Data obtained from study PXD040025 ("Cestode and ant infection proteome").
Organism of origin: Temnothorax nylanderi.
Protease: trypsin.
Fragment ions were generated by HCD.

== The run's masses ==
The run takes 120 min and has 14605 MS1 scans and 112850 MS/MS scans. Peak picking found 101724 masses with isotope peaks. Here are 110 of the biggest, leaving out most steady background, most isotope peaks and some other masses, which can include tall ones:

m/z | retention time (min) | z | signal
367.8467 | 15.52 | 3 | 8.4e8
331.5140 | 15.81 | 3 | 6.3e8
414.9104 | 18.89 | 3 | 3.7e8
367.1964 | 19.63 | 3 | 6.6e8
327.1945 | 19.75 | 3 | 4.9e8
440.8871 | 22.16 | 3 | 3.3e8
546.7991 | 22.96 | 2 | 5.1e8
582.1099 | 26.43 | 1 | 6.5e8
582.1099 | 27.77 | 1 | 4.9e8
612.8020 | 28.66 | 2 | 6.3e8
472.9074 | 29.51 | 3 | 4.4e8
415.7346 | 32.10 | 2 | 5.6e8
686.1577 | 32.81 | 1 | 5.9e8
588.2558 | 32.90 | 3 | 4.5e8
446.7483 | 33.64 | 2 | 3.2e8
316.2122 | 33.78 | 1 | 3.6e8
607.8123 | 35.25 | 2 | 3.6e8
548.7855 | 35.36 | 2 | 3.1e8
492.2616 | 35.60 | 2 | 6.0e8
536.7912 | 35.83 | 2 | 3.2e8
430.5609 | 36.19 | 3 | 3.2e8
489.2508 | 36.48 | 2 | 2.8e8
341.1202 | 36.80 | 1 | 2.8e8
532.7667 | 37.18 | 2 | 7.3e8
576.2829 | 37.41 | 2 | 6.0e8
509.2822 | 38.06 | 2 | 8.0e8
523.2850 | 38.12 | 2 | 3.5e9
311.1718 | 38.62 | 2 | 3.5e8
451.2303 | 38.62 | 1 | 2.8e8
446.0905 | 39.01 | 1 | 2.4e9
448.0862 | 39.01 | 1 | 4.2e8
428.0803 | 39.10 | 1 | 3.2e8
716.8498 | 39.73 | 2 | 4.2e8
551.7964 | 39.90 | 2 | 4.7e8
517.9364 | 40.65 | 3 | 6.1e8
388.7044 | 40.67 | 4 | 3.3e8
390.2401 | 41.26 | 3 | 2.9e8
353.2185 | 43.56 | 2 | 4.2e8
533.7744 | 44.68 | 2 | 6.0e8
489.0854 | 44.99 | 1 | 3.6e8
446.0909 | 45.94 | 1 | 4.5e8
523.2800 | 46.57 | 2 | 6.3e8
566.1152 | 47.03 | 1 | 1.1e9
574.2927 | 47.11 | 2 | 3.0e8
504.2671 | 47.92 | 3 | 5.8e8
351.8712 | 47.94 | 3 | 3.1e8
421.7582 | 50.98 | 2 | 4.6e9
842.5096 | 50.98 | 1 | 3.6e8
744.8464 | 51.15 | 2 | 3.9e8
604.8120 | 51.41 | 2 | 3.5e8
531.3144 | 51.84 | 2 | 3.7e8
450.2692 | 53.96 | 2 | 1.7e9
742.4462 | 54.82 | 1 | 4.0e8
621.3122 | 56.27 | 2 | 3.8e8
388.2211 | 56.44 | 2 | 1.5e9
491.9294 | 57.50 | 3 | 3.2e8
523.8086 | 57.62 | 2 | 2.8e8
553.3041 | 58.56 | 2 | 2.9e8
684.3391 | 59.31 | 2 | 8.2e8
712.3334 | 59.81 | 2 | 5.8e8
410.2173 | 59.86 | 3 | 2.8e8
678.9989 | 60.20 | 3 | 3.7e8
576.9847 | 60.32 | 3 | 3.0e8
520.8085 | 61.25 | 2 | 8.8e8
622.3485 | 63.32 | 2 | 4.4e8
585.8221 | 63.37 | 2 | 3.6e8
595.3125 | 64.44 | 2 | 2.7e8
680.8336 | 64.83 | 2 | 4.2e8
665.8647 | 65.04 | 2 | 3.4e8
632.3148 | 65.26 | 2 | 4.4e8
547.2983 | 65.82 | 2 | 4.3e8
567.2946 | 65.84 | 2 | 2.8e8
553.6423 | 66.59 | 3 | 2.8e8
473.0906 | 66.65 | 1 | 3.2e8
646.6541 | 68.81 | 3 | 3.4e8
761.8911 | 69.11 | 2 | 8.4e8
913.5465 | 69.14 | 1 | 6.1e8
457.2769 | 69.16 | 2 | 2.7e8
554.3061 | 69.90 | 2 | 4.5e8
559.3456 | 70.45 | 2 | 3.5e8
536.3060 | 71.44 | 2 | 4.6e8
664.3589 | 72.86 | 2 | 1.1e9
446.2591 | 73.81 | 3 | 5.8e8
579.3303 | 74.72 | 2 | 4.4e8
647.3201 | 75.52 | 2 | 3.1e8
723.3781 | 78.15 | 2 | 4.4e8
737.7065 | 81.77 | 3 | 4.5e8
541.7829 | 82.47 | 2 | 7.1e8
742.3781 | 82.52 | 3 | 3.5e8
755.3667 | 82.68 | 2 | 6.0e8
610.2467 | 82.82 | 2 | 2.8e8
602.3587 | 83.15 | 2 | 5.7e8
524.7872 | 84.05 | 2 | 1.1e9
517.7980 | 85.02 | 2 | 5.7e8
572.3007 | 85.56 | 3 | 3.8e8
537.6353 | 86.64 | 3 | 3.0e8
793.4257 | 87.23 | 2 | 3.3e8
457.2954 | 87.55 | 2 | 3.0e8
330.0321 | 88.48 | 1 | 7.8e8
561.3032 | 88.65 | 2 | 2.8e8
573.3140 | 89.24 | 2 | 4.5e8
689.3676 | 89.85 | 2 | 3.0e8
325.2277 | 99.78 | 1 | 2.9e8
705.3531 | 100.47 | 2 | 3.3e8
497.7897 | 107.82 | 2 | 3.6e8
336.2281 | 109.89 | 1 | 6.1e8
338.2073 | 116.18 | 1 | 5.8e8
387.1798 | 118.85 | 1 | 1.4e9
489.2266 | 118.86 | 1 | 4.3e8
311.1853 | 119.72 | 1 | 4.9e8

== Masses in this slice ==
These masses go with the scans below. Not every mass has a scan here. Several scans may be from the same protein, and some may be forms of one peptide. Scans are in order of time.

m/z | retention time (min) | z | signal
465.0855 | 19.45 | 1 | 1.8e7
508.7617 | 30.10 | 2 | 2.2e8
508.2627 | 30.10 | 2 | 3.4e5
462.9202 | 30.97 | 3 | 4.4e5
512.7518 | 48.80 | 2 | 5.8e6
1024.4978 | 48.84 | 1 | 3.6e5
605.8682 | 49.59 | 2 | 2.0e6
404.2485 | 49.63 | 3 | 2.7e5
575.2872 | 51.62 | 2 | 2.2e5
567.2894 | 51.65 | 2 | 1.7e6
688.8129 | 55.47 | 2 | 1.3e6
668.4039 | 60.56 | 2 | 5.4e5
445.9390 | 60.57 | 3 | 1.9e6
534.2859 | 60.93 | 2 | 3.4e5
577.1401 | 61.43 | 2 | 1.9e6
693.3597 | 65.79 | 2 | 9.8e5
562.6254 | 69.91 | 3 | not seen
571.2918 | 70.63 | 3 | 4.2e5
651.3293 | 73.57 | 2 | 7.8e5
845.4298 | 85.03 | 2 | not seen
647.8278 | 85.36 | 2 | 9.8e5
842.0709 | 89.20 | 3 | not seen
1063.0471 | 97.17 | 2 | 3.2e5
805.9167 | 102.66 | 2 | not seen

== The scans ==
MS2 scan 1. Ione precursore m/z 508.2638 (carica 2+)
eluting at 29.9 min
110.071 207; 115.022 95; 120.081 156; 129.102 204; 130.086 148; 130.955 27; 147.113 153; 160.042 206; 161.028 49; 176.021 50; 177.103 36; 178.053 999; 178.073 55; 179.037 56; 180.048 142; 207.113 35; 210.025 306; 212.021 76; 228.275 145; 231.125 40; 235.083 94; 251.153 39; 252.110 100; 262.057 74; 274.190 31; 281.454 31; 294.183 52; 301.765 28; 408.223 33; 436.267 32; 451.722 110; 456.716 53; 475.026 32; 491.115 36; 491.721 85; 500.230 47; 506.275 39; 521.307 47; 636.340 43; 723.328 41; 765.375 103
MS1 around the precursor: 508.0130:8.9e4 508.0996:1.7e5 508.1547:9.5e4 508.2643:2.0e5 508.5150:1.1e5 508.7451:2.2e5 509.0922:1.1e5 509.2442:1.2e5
Assignment: HIEVENFK
Confidence in the match: 85%
Alternatives: another sequence or form - 15%
Source protein: Structural maintenance of chromosomes protein (LOC112465810, A0A6J1R8Q8, Temnothorax curvispinosus)
Fragment ions: 110.071: H immonium | 120.081: F immonium | 129.102: y1-H2O | 130.086: y1-NH3 | 147.113: y1 | 231.125: b4-H2O^2+ | 251.153: b2 | 294.183: y2 | 408.223: y3 | 636.340: y5 | 765.375: y6

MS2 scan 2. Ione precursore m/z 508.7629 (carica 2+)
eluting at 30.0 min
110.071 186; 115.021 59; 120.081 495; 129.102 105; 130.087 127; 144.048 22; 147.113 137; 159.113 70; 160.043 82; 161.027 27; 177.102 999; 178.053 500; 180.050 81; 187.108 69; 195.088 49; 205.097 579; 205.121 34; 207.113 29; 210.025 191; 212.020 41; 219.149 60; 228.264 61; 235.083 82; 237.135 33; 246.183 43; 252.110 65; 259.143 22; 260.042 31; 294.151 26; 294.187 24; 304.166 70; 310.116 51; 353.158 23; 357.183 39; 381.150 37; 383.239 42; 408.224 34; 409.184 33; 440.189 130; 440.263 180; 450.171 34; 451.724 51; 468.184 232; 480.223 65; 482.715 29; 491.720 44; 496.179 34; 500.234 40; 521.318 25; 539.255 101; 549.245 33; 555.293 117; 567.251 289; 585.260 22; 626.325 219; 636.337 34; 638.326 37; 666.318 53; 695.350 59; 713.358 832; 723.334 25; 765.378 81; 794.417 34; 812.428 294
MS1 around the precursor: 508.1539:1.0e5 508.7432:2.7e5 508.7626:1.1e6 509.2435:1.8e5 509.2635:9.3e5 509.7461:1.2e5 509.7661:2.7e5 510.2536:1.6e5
Assignment: HIEVENFK with an M+1 precursor
Confidence in the match: 70%
Alternatives: another sequence or form - 30%
Source protein: Structural maintenance of chromosomes protein (LOC112465810, A0A6J1R8Q8, Temnothorax curvispinosus), if the peptide is right
Fragment ions: 110.071: H immonium | 120.081: F immonium | 129.102: y1-H2O | 130.087: y1-NH3 | 147.113: y1 | 408.224: y3 | 636.337: y5 | 765.378: y6

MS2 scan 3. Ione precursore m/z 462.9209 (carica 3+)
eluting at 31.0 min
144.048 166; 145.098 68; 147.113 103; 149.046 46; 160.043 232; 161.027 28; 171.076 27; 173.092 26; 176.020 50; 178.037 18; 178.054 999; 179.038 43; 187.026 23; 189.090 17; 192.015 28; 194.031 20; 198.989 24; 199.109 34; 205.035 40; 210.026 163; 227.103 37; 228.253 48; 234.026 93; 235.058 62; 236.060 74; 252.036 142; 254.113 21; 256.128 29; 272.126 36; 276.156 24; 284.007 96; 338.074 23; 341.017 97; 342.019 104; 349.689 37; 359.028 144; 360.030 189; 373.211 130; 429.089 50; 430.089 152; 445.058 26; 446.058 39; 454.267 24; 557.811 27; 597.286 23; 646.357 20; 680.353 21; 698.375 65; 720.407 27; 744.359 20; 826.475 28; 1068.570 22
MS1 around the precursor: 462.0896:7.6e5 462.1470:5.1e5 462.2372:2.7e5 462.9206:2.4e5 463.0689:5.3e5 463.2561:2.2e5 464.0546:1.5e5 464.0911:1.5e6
Assignment: ATTSTVKPEVPEK
Confidence in the match: 85%
Alternatives: another sequence or form - 15%
Source protein: Coatomer subunit beta' (LOC112463599, A0A6J1QVC7, Temnothorax curvispinosus)
Fragment ions: 145.098: a2 | 147.113: y1 | 173.092: b2 | 256.128: b3-H2O | 276.156: y2 | 349.689: y6^2+ | 373.211: y3 | 454.267: y4-H2O | 680.353: y6-H2O | 698.375: y6 | 826.475: y7

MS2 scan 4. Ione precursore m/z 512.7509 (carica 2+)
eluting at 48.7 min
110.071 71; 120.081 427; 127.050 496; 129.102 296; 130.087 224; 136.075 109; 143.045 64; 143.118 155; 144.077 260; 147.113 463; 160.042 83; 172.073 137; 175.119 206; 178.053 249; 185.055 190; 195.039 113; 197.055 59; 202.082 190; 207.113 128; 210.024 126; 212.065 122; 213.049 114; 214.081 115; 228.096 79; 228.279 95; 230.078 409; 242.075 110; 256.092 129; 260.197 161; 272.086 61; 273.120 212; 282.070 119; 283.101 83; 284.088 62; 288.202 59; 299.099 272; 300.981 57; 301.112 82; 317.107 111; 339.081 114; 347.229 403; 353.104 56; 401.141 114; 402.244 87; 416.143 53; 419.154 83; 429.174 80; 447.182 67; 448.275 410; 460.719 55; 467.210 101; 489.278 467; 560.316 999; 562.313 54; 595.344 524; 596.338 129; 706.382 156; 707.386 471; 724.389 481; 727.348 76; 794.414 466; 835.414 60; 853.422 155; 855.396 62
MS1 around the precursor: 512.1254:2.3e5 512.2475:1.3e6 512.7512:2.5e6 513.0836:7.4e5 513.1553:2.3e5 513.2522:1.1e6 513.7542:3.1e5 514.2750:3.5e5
Assignment: DNSFASNLR with an M+1 precursor
Confidence in the match: 99%
Source protein: Probable enoyl-CoA hydratase, mitochondrial (LOC112454984, A0A6J1PT35, Temnothorax curvispinosus)
Fragment ions: 120.081: F immonium | 175.119: y1 | 202.082: a2 | 212.065: b2-H2O | 213.049: b2-NH3 | 230.078: b2 | 273.120: internal ASN | 288.202: y2 | 299.099: b3-H2O | 317.107: b3 | 402.244: y3 | 489.278: y4 | 560.316: y5 | 707.386: y6 | 794.414: y7

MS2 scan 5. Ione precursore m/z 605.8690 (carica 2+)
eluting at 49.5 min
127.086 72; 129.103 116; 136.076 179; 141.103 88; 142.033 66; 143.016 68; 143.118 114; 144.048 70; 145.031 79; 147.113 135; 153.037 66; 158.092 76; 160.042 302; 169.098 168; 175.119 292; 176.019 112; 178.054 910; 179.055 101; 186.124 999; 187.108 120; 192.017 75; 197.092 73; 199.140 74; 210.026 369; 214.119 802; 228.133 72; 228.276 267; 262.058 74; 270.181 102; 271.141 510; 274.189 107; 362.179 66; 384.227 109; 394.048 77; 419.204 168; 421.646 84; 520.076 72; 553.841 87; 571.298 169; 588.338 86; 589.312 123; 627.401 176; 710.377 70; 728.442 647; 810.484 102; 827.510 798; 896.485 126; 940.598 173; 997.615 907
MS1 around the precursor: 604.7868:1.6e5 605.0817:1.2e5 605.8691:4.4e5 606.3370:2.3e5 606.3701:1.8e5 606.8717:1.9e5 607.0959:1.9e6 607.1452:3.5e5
Assignment: NVGIVTLNRPK
Confidence in the match: 99%
Source protein: Probable enoyl-CoA hydratase, mitochondrial (LOC112454984, A0A6J1PT35, Temnothorax curvispinosus)
Fragment ions: 129.103: y1-H2O | 147.113: y1 | 186.124: a2 | 197.092: b2-NH3 | 214.119: b2 | 228.133: internal LN | 270.181: internal VGI | 271.141: b3 | 384.227: b4 | 627.401: y5 | 728.442: y6 | 810.484: y7-NH3 | 827.510: y7 | 940.598: y8 | 997.615: y9

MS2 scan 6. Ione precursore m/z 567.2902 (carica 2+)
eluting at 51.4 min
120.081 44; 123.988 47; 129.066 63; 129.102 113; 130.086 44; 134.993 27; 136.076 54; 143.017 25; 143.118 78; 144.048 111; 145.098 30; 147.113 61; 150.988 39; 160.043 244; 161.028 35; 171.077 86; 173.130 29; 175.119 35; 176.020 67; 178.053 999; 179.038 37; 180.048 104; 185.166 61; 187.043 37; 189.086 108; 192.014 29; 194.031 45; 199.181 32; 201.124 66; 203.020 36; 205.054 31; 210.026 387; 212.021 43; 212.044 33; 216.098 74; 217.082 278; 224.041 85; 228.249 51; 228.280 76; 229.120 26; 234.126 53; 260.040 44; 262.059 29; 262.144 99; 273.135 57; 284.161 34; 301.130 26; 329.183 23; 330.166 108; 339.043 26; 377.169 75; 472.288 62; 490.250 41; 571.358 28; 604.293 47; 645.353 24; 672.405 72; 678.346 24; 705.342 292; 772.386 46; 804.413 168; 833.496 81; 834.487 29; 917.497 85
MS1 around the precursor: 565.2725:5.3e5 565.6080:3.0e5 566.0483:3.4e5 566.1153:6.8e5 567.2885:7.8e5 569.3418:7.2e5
Assignment: TDLVTNIDDK
Confidence in the match: 99%
Source protein: 15-hydroxyprostaglandin dehydrogenase [NAD(+)] (DBV15_10820, A0A4S2JFT2, Temnothorax longispinosus)
Fragment ions: 129.102: y1-H2O | 130.086: y1-NH3 | 147.113: y1 | 189.086: a2 | 217.082: b2 | 262.144: y2 | 329.183: internal TNI | 330.166: b3 | 377.169: y3 | 490.250: y4 | 604.293: y5 | 705.342: y6 | 804.413: y7 | 917.497: y8

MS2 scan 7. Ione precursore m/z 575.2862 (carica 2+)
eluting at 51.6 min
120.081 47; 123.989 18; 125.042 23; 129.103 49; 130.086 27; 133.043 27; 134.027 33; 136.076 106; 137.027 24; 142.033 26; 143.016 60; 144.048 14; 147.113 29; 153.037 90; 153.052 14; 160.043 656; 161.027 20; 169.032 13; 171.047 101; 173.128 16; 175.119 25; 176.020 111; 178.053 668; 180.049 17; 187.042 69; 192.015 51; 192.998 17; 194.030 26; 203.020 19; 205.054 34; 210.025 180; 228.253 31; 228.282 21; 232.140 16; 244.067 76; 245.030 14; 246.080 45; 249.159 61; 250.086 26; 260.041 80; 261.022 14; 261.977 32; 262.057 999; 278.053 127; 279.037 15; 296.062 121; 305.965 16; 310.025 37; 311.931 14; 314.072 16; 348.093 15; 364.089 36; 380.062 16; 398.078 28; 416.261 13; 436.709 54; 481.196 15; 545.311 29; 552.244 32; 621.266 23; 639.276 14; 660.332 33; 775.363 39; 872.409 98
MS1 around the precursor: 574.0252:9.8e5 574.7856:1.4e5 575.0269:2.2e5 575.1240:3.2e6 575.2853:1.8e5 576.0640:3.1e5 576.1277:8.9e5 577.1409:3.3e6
Assignment: YLPDDELQR with an M+1 precursor
Confidence in the match: 85%
Alternatives: another sequence or form - 15%
Source protein: Transport and Golgi organization protein 2 (LOC112461501, A0A6J1QPQ8, Temnothorax curvispinosus)
Fragment ions: 136.076: Y immonium | 175.119: y1 | 249.159: a2 | 416.261: y3 | 436.709: y7^2+ | 545.311: y4 | 660.332: y5 | 775.363: y6 | 872.409: y7

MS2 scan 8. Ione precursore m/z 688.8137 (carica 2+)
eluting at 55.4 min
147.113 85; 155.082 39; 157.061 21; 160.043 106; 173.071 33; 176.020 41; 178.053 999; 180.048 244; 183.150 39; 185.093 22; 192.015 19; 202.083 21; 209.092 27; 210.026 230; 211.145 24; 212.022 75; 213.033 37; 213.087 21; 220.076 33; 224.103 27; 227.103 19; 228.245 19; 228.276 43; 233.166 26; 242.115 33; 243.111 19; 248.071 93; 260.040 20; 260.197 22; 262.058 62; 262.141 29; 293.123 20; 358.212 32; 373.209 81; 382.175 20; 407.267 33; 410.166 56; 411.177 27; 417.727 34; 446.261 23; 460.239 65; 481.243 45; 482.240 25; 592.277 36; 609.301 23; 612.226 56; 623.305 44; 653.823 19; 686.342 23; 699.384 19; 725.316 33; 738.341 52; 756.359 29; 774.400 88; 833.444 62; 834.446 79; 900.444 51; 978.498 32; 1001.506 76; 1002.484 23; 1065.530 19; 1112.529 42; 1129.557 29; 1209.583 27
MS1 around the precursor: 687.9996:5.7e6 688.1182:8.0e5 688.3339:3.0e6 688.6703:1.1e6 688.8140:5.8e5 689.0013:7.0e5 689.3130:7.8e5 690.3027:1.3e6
Assignment: SC[Carbamidomethyl]QTSNYEFIK
Confidence in the match: 90%
Source protein: Probable enoyl-CoA hydratase, mitochondrial (LOC112454984, A0A6J1PT35, Temnothorax curvispinosus)
Fragment ions: 147.113: y1 | 220.076: a2 | 248.071: b2 | 260.197: y2 | 407.267: y3 | 699.384: y5 | 900.444: y7 | 1001.506: y8 | 1112.529: y9-NH3 | 1129.557: y9

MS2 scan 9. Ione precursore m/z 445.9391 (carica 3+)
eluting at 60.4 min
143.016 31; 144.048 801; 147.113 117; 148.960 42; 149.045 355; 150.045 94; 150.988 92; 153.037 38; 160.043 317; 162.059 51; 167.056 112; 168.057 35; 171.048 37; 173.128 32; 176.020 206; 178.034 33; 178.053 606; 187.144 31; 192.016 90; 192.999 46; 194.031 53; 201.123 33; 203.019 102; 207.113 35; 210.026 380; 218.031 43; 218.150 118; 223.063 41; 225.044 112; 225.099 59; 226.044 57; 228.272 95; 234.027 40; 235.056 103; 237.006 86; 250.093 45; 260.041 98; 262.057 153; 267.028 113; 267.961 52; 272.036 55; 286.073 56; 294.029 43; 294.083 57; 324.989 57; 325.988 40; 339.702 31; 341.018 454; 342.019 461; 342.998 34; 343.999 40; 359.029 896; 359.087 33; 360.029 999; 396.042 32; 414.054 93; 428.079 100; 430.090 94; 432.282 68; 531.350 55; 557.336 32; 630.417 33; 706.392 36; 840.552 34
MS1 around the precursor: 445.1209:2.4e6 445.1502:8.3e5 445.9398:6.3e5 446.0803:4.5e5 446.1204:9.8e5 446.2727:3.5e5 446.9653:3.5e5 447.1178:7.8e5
Assignment: IASHSPLVVTIAK
Confidence in the match: 90%
Source protein: Probable enoyl-CoA hydratase, mitochondrial (LOC112454984, A0A6J1PT35, Temnothorax curvispinosus)
Fragment ions: 147.113: y1 | 201.123: y2-NH3 | 218.150: y2 | 432.282: y4 | 531.350: y5 | 630.417: y6 | 706.392: b7 | 840.552: y8

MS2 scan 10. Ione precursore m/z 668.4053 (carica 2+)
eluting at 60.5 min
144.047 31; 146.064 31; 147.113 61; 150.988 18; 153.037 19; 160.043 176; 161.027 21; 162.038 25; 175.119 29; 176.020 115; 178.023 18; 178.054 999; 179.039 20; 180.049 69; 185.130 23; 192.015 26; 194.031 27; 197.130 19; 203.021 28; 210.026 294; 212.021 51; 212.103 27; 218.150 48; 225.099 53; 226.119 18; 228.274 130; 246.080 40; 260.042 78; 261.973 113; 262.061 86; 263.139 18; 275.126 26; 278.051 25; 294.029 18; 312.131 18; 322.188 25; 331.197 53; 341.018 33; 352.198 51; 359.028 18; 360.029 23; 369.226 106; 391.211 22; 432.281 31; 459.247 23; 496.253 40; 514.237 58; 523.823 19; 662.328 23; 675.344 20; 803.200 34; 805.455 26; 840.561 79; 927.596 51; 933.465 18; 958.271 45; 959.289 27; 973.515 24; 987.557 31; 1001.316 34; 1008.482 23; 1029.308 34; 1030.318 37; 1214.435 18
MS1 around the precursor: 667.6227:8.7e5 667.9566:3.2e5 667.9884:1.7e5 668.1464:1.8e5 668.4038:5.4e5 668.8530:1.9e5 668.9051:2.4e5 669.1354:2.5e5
Same neutral mass as scan 9, at another charge and at about the same time. The peaks in common include that scan's y1, y2, y4 and y8.
Assignment: IASHSPLVVTIAK
Confidence in the match: 90%
Source protein: Probable enoyl-CoA hydratase, mitochondrial (LOC112454984, A0A6J1PT35, Temnothorax curvispinosus)
Fragment ions: 147.113: y1 | 185.130: b2 | 218.150: y2 | 391.211: b4-H2O | 432.281: y4 | 496.253: b5 | 523.823: y10-H2O^2+ | 805.455: b8 | 840.561: y8 | 927.596: y9 | 987.557: b10-H2O

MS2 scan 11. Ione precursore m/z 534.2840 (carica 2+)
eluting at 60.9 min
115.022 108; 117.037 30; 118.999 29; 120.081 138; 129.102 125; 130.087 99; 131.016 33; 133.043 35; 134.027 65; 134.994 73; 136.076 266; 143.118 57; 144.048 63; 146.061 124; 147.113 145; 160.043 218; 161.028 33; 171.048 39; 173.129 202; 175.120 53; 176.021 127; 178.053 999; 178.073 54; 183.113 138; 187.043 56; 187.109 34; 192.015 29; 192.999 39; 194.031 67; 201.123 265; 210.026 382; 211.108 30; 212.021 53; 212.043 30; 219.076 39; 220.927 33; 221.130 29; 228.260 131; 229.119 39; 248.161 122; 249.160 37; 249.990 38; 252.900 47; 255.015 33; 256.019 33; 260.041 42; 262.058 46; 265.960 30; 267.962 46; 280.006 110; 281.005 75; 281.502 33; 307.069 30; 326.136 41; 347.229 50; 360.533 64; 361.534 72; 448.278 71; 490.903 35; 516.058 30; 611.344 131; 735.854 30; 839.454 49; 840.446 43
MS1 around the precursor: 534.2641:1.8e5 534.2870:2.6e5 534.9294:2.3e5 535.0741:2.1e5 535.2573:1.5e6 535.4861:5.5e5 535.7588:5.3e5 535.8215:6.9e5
Assignment: EVDLYTVTK
Confidence in the match: 99%
Source protein: type I protein arginine methyltransferase (LOC112461406, A0A6J1QJ38, Temnothorax curvispinosus)
Fragment ions: 129.102: y1-H2O | 130.087: y1-NH3 | 136.076: Y immonium | 147.113: y1 | 201.123: a2 | 211.108: b2-H2O | 229.119: b2 | 248.161: y2 | 326.136: b3-H2O | 347.229: y3 | 448.278: y4 | 611.344: y5 | 839.454: y7

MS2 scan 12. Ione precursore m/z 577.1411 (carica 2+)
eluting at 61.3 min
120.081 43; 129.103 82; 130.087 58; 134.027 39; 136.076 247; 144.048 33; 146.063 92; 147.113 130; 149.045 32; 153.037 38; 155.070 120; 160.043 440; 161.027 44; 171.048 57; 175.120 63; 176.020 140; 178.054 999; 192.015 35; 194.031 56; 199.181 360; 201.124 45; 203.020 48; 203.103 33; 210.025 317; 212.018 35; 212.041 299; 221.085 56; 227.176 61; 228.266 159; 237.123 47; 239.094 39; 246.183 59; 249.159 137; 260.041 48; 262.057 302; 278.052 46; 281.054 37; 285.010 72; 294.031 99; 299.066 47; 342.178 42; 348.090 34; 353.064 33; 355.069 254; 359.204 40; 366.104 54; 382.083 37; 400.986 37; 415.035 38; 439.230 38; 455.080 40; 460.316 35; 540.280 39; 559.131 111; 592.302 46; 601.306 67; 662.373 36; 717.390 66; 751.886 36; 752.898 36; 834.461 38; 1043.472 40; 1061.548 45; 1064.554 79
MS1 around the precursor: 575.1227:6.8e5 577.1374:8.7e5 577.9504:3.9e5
Assignment: no reliable match

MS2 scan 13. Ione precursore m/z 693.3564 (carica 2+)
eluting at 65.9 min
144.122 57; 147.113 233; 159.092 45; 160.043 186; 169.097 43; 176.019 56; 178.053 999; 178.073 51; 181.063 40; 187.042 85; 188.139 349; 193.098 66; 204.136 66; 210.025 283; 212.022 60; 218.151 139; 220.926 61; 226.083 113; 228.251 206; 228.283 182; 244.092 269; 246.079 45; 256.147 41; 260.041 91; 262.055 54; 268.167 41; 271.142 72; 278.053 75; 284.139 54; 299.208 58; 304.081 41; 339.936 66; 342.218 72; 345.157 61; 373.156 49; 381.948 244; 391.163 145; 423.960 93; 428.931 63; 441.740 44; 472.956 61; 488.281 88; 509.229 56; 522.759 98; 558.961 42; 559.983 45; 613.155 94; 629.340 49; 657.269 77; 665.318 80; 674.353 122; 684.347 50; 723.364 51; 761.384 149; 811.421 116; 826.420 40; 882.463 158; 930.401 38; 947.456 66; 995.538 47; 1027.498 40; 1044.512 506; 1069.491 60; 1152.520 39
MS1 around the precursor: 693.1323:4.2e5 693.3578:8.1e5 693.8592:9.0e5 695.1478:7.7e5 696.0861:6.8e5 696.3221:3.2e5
Assignment: Q[Deamidated]NFIAHWNGVAK
Confidence in the match: 75%
Alternatives: QN[Deamidated]FIAHWNGVAK - 20%
The site of the modification is ambiguous.
Source protein: Probable enoyl-CoA hydratase, mitochondrial (LOC112454984, A0A6J1PT35, Temnothorax curvispinosus)
Fragment ions for the first candidate: 147.113: y1 | 159.092: W immonium | 218.151: y2 | 226.083: b2-H2O | 244.092: b2 | 271.142: internal NGV | 299.208: y3-H2O | 373.156: b3-H2O | 391.163: b3 | 441.740: y8^2+ | 488.281: y5 | 509.229: internal AHWN | 674.353: y6 | 684.347: parent-H2O^2+ | 811.421: y7 | 882.463: y8 | 995.538: y9 | 1069.491: b9

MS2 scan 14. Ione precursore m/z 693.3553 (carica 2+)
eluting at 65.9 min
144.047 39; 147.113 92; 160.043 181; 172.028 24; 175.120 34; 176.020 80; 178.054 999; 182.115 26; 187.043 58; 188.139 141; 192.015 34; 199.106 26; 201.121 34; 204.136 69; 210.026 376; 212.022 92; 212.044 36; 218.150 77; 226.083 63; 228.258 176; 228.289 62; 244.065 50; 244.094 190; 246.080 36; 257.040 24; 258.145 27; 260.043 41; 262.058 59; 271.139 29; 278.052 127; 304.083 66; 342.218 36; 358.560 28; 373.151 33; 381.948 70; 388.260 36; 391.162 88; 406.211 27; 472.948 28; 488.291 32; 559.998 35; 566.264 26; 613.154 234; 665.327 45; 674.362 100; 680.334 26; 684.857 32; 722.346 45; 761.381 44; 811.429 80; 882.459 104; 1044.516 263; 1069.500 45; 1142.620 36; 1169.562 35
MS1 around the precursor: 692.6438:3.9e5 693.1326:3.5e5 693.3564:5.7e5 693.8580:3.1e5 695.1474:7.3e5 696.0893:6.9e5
Assignment: QN[Deamidated]FIAHWNGVAK
Confidence in the match: 65%
Alternatives: Q[Deamidated]NFIAHWNGVAK - 35%
The site of the modification is ambiguous.
Source protein: Probable enoyl-CoA hydratase, mitochondrial (LOC112454984, A0A6J1PT35, Temnothorax curvispinosus)
Fragment ions for the first candidate: 147.113: y1 | 201.121: y2-NH3 | 218.150: y2 | 226.083: b2-H2O | 244.094: b2 | 271.139: internal NGV | 373.151: b3-H2O | 391.162: b3 | 406.211: y7^2+ | 488.291: y5 | 674.362: y6 | 811.429: y7 | 882.459: y8 | 1069.500: b9 | 1142.620: y10

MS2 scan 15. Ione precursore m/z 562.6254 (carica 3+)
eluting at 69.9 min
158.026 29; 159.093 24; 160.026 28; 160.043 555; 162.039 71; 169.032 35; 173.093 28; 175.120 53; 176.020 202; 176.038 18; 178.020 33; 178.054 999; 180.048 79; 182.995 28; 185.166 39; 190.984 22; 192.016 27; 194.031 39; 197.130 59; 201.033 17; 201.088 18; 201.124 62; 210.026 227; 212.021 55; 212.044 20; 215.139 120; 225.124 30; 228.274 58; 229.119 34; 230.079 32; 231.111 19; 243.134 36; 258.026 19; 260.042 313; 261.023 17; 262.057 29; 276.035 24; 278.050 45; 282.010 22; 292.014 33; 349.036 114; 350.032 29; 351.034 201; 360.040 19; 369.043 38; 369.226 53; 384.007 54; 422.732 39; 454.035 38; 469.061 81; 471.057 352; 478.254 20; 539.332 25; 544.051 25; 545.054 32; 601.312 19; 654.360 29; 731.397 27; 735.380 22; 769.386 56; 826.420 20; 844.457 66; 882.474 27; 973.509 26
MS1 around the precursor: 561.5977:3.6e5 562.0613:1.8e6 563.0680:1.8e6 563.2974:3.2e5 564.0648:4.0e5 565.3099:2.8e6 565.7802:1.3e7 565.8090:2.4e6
Assignment: EIEIDIEPTDKVER
Confidence in the match: 45%
Alternatives: another sequence or form - 55%
Source protein: Ubiquitin-like protein NEDD8 (LOC112467255, A0A6J1RBD2, Temnothorax curvispinosus), if the peptide is right
Fragment ions: 175.120: y1 | 215.139: a2 | 225.124: b2-H2O | 243.134: b2 | 422.732: y7^2+ | 478.254: y8-H2O^2+ | 601.312: y10^2+ | 844.457: y7 | 973.509: y8
Another precursor seems to contribute: ELLDDGLPPR [z=2] - 369.226: y3 | 539.332: y5 | 654.360: y6 | 769.386: y7 | 882.474: y8

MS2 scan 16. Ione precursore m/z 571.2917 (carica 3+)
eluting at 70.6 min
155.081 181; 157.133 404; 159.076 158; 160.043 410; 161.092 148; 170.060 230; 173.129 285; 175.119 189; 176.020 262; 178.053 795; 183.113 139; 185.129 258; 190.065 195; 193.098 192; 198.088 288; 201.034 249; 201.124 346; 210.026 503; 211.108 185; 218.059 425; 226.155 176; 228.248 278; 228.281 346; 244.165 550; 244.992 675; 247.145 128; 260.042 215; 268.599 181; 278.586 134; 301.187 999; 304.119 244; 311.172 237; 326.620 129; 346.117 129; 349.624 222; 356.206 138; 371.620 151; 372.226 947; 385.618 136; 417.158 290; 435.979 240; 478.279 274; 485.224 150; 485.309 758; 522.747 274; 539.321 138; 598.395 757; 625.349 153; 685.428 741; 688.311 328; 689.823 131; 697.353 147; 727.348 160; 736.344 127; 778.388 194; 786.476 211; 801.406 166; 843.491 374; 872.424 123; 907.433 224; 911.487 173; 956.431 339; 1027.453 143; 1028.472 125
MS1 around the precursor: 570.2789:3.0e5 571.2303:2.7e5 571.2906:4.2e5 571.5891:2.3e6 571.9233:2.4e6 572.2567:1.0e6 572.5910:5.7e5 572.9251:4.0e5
Assignment: HAVLGFSQALASMHDK
Confidence in the match: 90%
Source protein: 15-hydroxyprostaglandin dehydrogenase [NAD(+)] (DBV15_10820, A0A4S2JFT2, Temnothorax longispinosus)
Fragment ions: 478.279: b5 | 625.349: b6 | 688.311: y6 | 801.406: y7 | 872.424: y8 | 911.487: b9

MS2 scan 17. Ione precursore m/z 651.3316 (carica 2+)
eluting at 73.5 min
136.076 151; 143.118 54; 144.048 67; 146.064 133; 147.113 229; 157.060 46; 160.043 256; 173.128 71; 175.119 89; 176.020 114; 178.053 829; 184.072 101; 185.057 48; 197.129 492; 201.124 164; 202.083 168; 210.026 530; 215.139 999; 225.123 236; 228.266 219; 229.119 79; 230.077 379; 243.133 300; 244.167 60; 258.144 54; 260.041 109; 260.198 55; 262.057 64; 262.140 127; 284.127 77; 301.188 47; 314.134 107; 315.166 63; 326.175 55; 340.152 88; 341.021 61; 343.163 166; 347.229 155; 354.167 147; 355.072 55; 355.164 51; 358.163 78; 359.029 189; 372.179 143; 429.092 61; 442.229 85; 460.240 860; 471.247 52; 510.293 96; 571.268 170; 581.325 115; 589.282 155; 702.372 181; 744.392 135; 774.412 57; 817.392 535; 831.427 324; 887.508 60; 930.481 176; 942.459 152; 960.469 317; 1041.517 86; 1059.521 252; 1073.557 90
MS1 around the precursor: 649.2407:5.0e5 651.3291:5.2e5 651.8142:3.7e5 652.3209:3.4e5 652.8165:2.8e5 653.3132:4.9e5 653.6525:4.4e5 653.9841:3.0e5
Assignment: EIEIDIEPTDK
Confidence in the match: 99%
Source protein: Ubiquitin-like protein NEDD8 (LOC112467255, A0A6J1RBD2, Temnothorax curvispinosus)
Fragment ions: 147.113: y1 | 201.124: internal ID-CO | 215.139: a2 | 225.123: b2-H2O | 229.119: internal ID | 243.133: b2 | 262.140: y2 | 314.134: internal PTD | 340.152: internal EID-H2O | 354.167: b3-H2O | 358.163: internal EID | 372.179: b3 | 442.229: y4-H2O | 460.240: y4 | 471.247: internal IEID | 571.268: y5-H2O | 589.282: y5 | 702.372: y6 | 817.392: y7 | 930.481: y8 | 1041.517: y9-H2O | 1059.521: y9

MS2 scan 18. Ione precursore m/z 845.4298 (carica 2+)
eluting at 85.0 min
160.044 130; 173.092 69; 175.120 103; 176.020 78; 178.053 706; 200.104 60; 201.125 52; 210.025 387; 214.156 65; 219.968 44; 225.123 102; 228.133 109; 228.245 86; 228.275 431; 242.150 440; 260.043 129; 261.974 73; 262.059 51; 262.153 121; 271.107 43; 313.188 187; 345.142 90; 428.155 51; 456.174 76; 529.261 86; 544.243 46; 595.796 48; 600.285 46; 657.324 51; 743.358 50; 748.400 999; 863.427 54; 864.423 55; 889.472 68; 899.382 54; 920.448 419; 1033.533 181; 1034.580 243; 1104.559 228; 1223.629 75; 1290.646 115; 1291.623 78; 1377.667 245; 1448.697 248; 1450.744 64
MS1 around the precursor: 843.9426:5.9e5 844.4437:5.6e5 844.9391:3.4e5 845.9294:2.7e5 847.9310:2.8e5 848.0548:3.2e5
Assignment: LQASGEAIGDPFEISR
Confidence in the match: 99%
Source protein: Aminopeptidase W07G4.4 (LOC112460275, A0A6J1QEA7, Temnothorax curvispinosus)
Fragment ions: 175.120: y1 | 200.104: internal QA | 201.125: internal IS | 214.156: a2 | 225.123: b2-NH3 | 242.150: b2 | 262.153: y2 | 313.188: b3 | 345.142: internal ASGE | 657.324: b7 | 748.400: y6 | 863.427: y7 | 864.423: y7 M+1 | 920.448: y8 | 1033.533: y9 | 1104.559: y10 | 1290.646: y12 | 1377.667: y13 | 1448.697: y14

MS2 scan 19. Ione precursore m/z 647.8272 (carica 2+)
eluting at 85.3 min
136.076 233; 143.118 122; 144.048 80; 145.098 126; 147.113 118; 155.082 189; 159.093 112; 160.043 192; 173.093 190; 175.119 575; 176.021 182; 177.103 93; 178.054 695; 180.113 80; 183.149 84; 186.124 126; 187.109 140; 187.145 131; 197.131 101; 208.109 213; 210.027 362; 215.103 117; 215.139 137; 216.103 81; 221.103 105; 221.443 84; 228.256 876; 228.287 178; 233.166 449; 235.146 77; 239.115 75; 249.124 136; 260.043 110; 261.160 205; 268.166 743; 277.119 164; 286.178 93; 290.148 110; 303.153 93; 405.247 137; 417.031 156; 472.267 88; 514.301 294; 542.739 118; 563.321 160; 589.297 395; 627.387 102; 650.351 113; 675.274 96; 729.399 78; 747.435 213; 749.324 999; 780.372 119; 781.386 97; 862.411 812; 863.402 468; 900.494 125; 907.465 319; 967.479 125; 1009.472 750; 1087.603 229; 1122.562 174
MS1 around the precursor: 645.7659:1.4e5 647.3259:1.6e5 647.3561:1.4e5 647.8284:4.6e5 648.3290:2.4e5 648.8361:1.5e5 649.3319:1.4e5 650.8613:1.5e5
Assignment: ATLFIC[Carbamidomethyl]GIEDR
Confidence in the match: 99%
Source protein: type I protein arginine methyltransferase (LOC112461406, A0A6J1QJ38, Temnothorax curvispinosus)
Fragment ions: 145.098: a2 | 155.082: b2-H2O | 173.093: b2 | 175.119: y1 | 268.166: b3-H2O | 286.178: b3 | 290.148: y2 | 589.297: y5 | 749.324: y6 | 862.411: y7 | 1009.472: y8 | 1122.562: y9

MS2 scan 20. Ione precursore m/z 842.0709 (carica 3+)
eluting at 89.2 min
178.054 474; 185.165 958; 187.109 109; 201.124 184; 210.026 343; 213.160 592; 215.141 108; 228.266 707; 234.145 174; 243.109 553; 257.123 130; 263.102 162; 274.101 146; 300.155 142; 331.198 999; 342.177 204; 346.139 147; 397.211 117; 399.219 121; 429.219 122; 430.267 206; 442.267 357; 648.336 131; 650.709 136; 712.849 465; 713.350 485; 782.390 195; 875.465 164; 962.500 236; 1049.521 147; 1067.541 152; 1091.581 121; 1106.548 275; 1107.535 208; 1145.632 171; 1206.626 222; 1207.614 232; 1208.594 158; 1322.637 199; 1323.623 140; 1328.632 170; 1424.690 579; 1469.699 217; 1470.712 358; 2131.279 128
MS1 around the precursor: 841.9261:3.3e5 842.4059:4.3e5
Assignment: NGAVWVSEGAQPPYAVDFTHYSK with an M+1 precursor
Confidence in the match: 90%
Source protein: 15-hydroxyprostaglandin dehydrogenase [NAD(+)] (DBV15_10820, A0A4S2JFT2, Temnothorax longispinosus)
Fragment ions: 234.145: y2 | 243.109: b3 | 342.177: b4 | 397.211: y3 | 712.849: y12^2+ | 713.350: y12^2+ M+1 | 782.390: y6 | 1049.521: y9-H2O | 1424.690: y12

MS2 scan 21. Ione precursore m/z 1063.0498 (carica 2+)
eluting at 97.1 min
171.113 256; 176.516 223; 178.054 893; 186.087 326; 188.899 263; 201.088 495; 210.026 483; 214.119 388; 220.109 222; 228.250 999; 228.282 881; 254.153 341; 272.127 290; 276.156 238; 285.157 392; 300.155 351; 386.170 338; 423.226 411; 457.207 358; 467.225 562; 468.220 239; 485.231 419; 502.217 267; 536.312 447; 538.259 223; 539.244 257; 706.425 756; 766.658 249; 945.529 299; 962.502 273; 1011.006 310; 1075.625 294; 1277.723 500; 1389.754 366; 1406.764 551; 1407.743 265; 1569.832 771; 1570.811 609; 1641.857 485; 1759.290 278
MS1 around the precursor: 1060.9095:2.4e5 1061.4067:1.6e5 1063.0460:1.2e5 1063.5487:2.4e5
Assignment: EAVNAAYETTLQQGLLFEK
Confidence in the match: 99%
Source protein: Probable enoyl-CoA hydratase, mitochondrial (LOC112454984, A0A6J1PT35, Temnothorax curvispinosus)
Fragment ions: 171.113: internal AV | 186.087: internal NA | 201.088: b2 | 214.119: internal VN | 276.156: y2 | 285.157: internal AVN | 300.155: b3 | 423.226: y3 | 467.225: b5-H2O | 468.220: b5-NH3 | 485.231: b5 | 536.312: y4 | 538.259: b6-H2O | 539.244: b6-NH3 | 706.425: y6 | 945.529: y8-NH3 | 1075.625: y9 | 1277.723: y11 | 1389.754: y12-NH3 | 1406.764: y12 | 1569.832: y13

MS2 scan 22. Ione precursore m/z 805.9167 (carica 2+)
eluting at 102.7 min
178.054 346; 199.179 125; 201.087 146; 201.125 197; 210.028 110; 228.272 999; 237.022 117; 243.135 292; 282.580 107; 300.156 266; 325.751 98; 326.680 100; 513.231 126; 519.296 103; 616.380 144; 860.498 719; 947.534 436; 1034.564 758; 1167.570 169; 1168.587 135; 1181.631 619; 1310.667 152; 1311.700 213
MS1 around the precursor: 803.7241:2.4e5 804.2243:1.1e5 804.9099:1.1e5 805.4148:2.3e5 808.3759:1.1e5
Assignment: ADLEFSSPFTLQVR with an M+1 precursor
Confidence in the match: 90%
Source protein: type I protein arginine methyltransferase (LOC112461406, A0A6J1QJ38, Temnothorax curvispinosus)
Fragment ions: 243.135: internal LE | 300.156: b3 | 616.380: y5 | 860.498: y7 | 947.534: y8 | 1034.564: y9 | 1181.631: y10 | 1310.667: y11

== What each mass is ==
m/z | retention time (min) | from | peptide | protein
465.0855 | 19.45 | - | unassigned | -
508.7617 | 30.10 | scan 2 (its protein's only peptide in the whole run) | HIEVENFK with an M+1 precursor (uncertain) | Structural maintenance of chromosomes protein (A0A6J1R8Q8), if the peptide is right (rests on one peptide)
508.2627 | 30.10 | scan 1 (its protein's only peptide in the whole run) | HIEVENFK | Structural maintenance of chromosomes protein (A0A6J1R8Q8) (rests on one peptide)
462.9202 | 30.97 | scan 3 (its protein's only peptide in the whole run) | ATTSTVKPEVPEK | Coatomer subunit beta' (A0A6J1QVC7) (rests on one peptide)
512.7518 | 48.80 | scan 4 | DNSFASNLR with an M+1 precursor | Probable enoyl-CoA hydratase, mitochondrial (A0A6J1PT35)
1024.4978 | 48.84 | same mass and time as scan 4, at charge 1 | DNSFASNLR with an M+1 precursor | Probable enoyl-CoA hydratase, mitochondrial (A0A6J1PT35)
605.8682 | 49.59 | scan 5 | NVGIVTLNRPK | Probable enoyl-CoA hydratase, mitochondrial (A0A6J1PT35)
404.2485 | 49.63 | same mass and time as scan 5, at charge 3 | NVGIVTLNRPK | Probable enoyl-CoA hydratase, mitochondrial (A0A6J1PT35)
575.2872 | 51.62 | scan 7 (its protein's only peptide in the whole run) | YLPDDELQR with an M+1 precursor | Transport and Golgi organization protein 2 (A0A6J1QPQ8) (rests on one peptide)
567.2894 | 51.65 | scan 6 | TDLVTNIDDK | 15-hydroxyprostaglandin dehydrogenase [NAD(+)] (A0A4S2JFT2)
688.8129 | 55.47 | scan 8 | SC[Carbamidomethyl]QTSNYEFIK | Probable enoyl-CoA hydratase, mitochondrial (A0A6J1PT35)
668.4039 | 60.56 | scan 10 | IASHSPLVVTIAK | Probable enoyl-CoA hydratase, mitochondrial (A0A6J1PT35)
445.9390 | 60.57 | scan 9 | IASHSPLVVTIAK | Probable enoyl-CoA hydratase, mitochondrial (A0A6J1PT35)
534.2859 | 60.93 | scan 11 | EVDLYTVTK | type I protein arginine methyltransferase (A0A6J1QJ38)
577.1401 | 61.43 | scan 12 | unassigned | -
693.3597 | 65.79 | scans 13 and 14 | Q[Deamidated]NFIAHWNGVAK (site uncertain) | Probable enoyl-CoA hydratase, mitochondrial (A0A6J1PT35)
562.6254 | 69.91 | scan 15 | EIEIDIEPTDKVER (only a guess) | Ubiquitin-like protein NEDD8 (A0A6J1RBD2), if the peptide is right
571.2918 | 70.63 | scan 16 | HAVLGFSQALASMHDK | 15-hydroxyprostaglandin dehydrogenase [NAD(+)] (A0A4S2JFT2)
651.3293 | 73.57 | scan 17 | EIEIDIEPTDK | Ubiquitin-like protein NEDD8 (A0A6J1RBD2)
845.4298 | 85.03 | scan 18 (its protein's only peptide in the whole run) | LQASGEAIGDPFEISR | Aminopeptidase W07G4.4 (A0A6J1QEA7) (rests on one peptide)
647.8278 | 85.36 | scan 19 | ATLFIC[Carbamidomethyl]GIEDR | type I protein arginine methyltransferase (A0A6J1QJ38)
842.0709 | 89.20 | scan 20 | NGAVWVSEGAQPPYAVDFTHYSK with an M+1 precursor | 15-hydroxyprostaglandin dehydrogenase [NAD(+)] (A0A4S2JFT2)
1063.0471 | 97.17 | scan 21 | EAVNAAYETTLQQGLLFEK | Probable enoyl-CoA hydratase, mitochondrial (A0A6J1PT35)
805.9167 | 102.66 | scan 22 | ADLEFSSPFTLQVR with an M+1 precursor | type I protein arginine methyltransferase (A0A6J1QJ38)

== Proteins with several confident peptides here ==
- Scans 4, 5, 8, 9, 10, 13, 14 and 21: 6 peptides of Probable enoyl-CoA hydratase, mitochondrial (LOC112454984, A0A6J1PT35, Temnothorax curvispinosus). These scans cover residues 33-43, 52-62, 111-131 and 235-266 of its 296 residues.
- Scans 6, 16 and 20: 3 peptides of 15-hydroxyprostaglandin dehydrogenase [NAD(+)] (DBV15_10820, A0A4S2JFT2, Temnothorax longispinosus). These scans cover residues 63-78, 93-102 and 142-164 of its 169 residues.
- Scans 11, 19 and 22: 3 peptides of type I protein arginine methyltransferase (LOC112461406, A0A6J1QJ38, Temnothorax curvispinosus). These scans cover residues 207-217 and 265-287 of its 382 residues.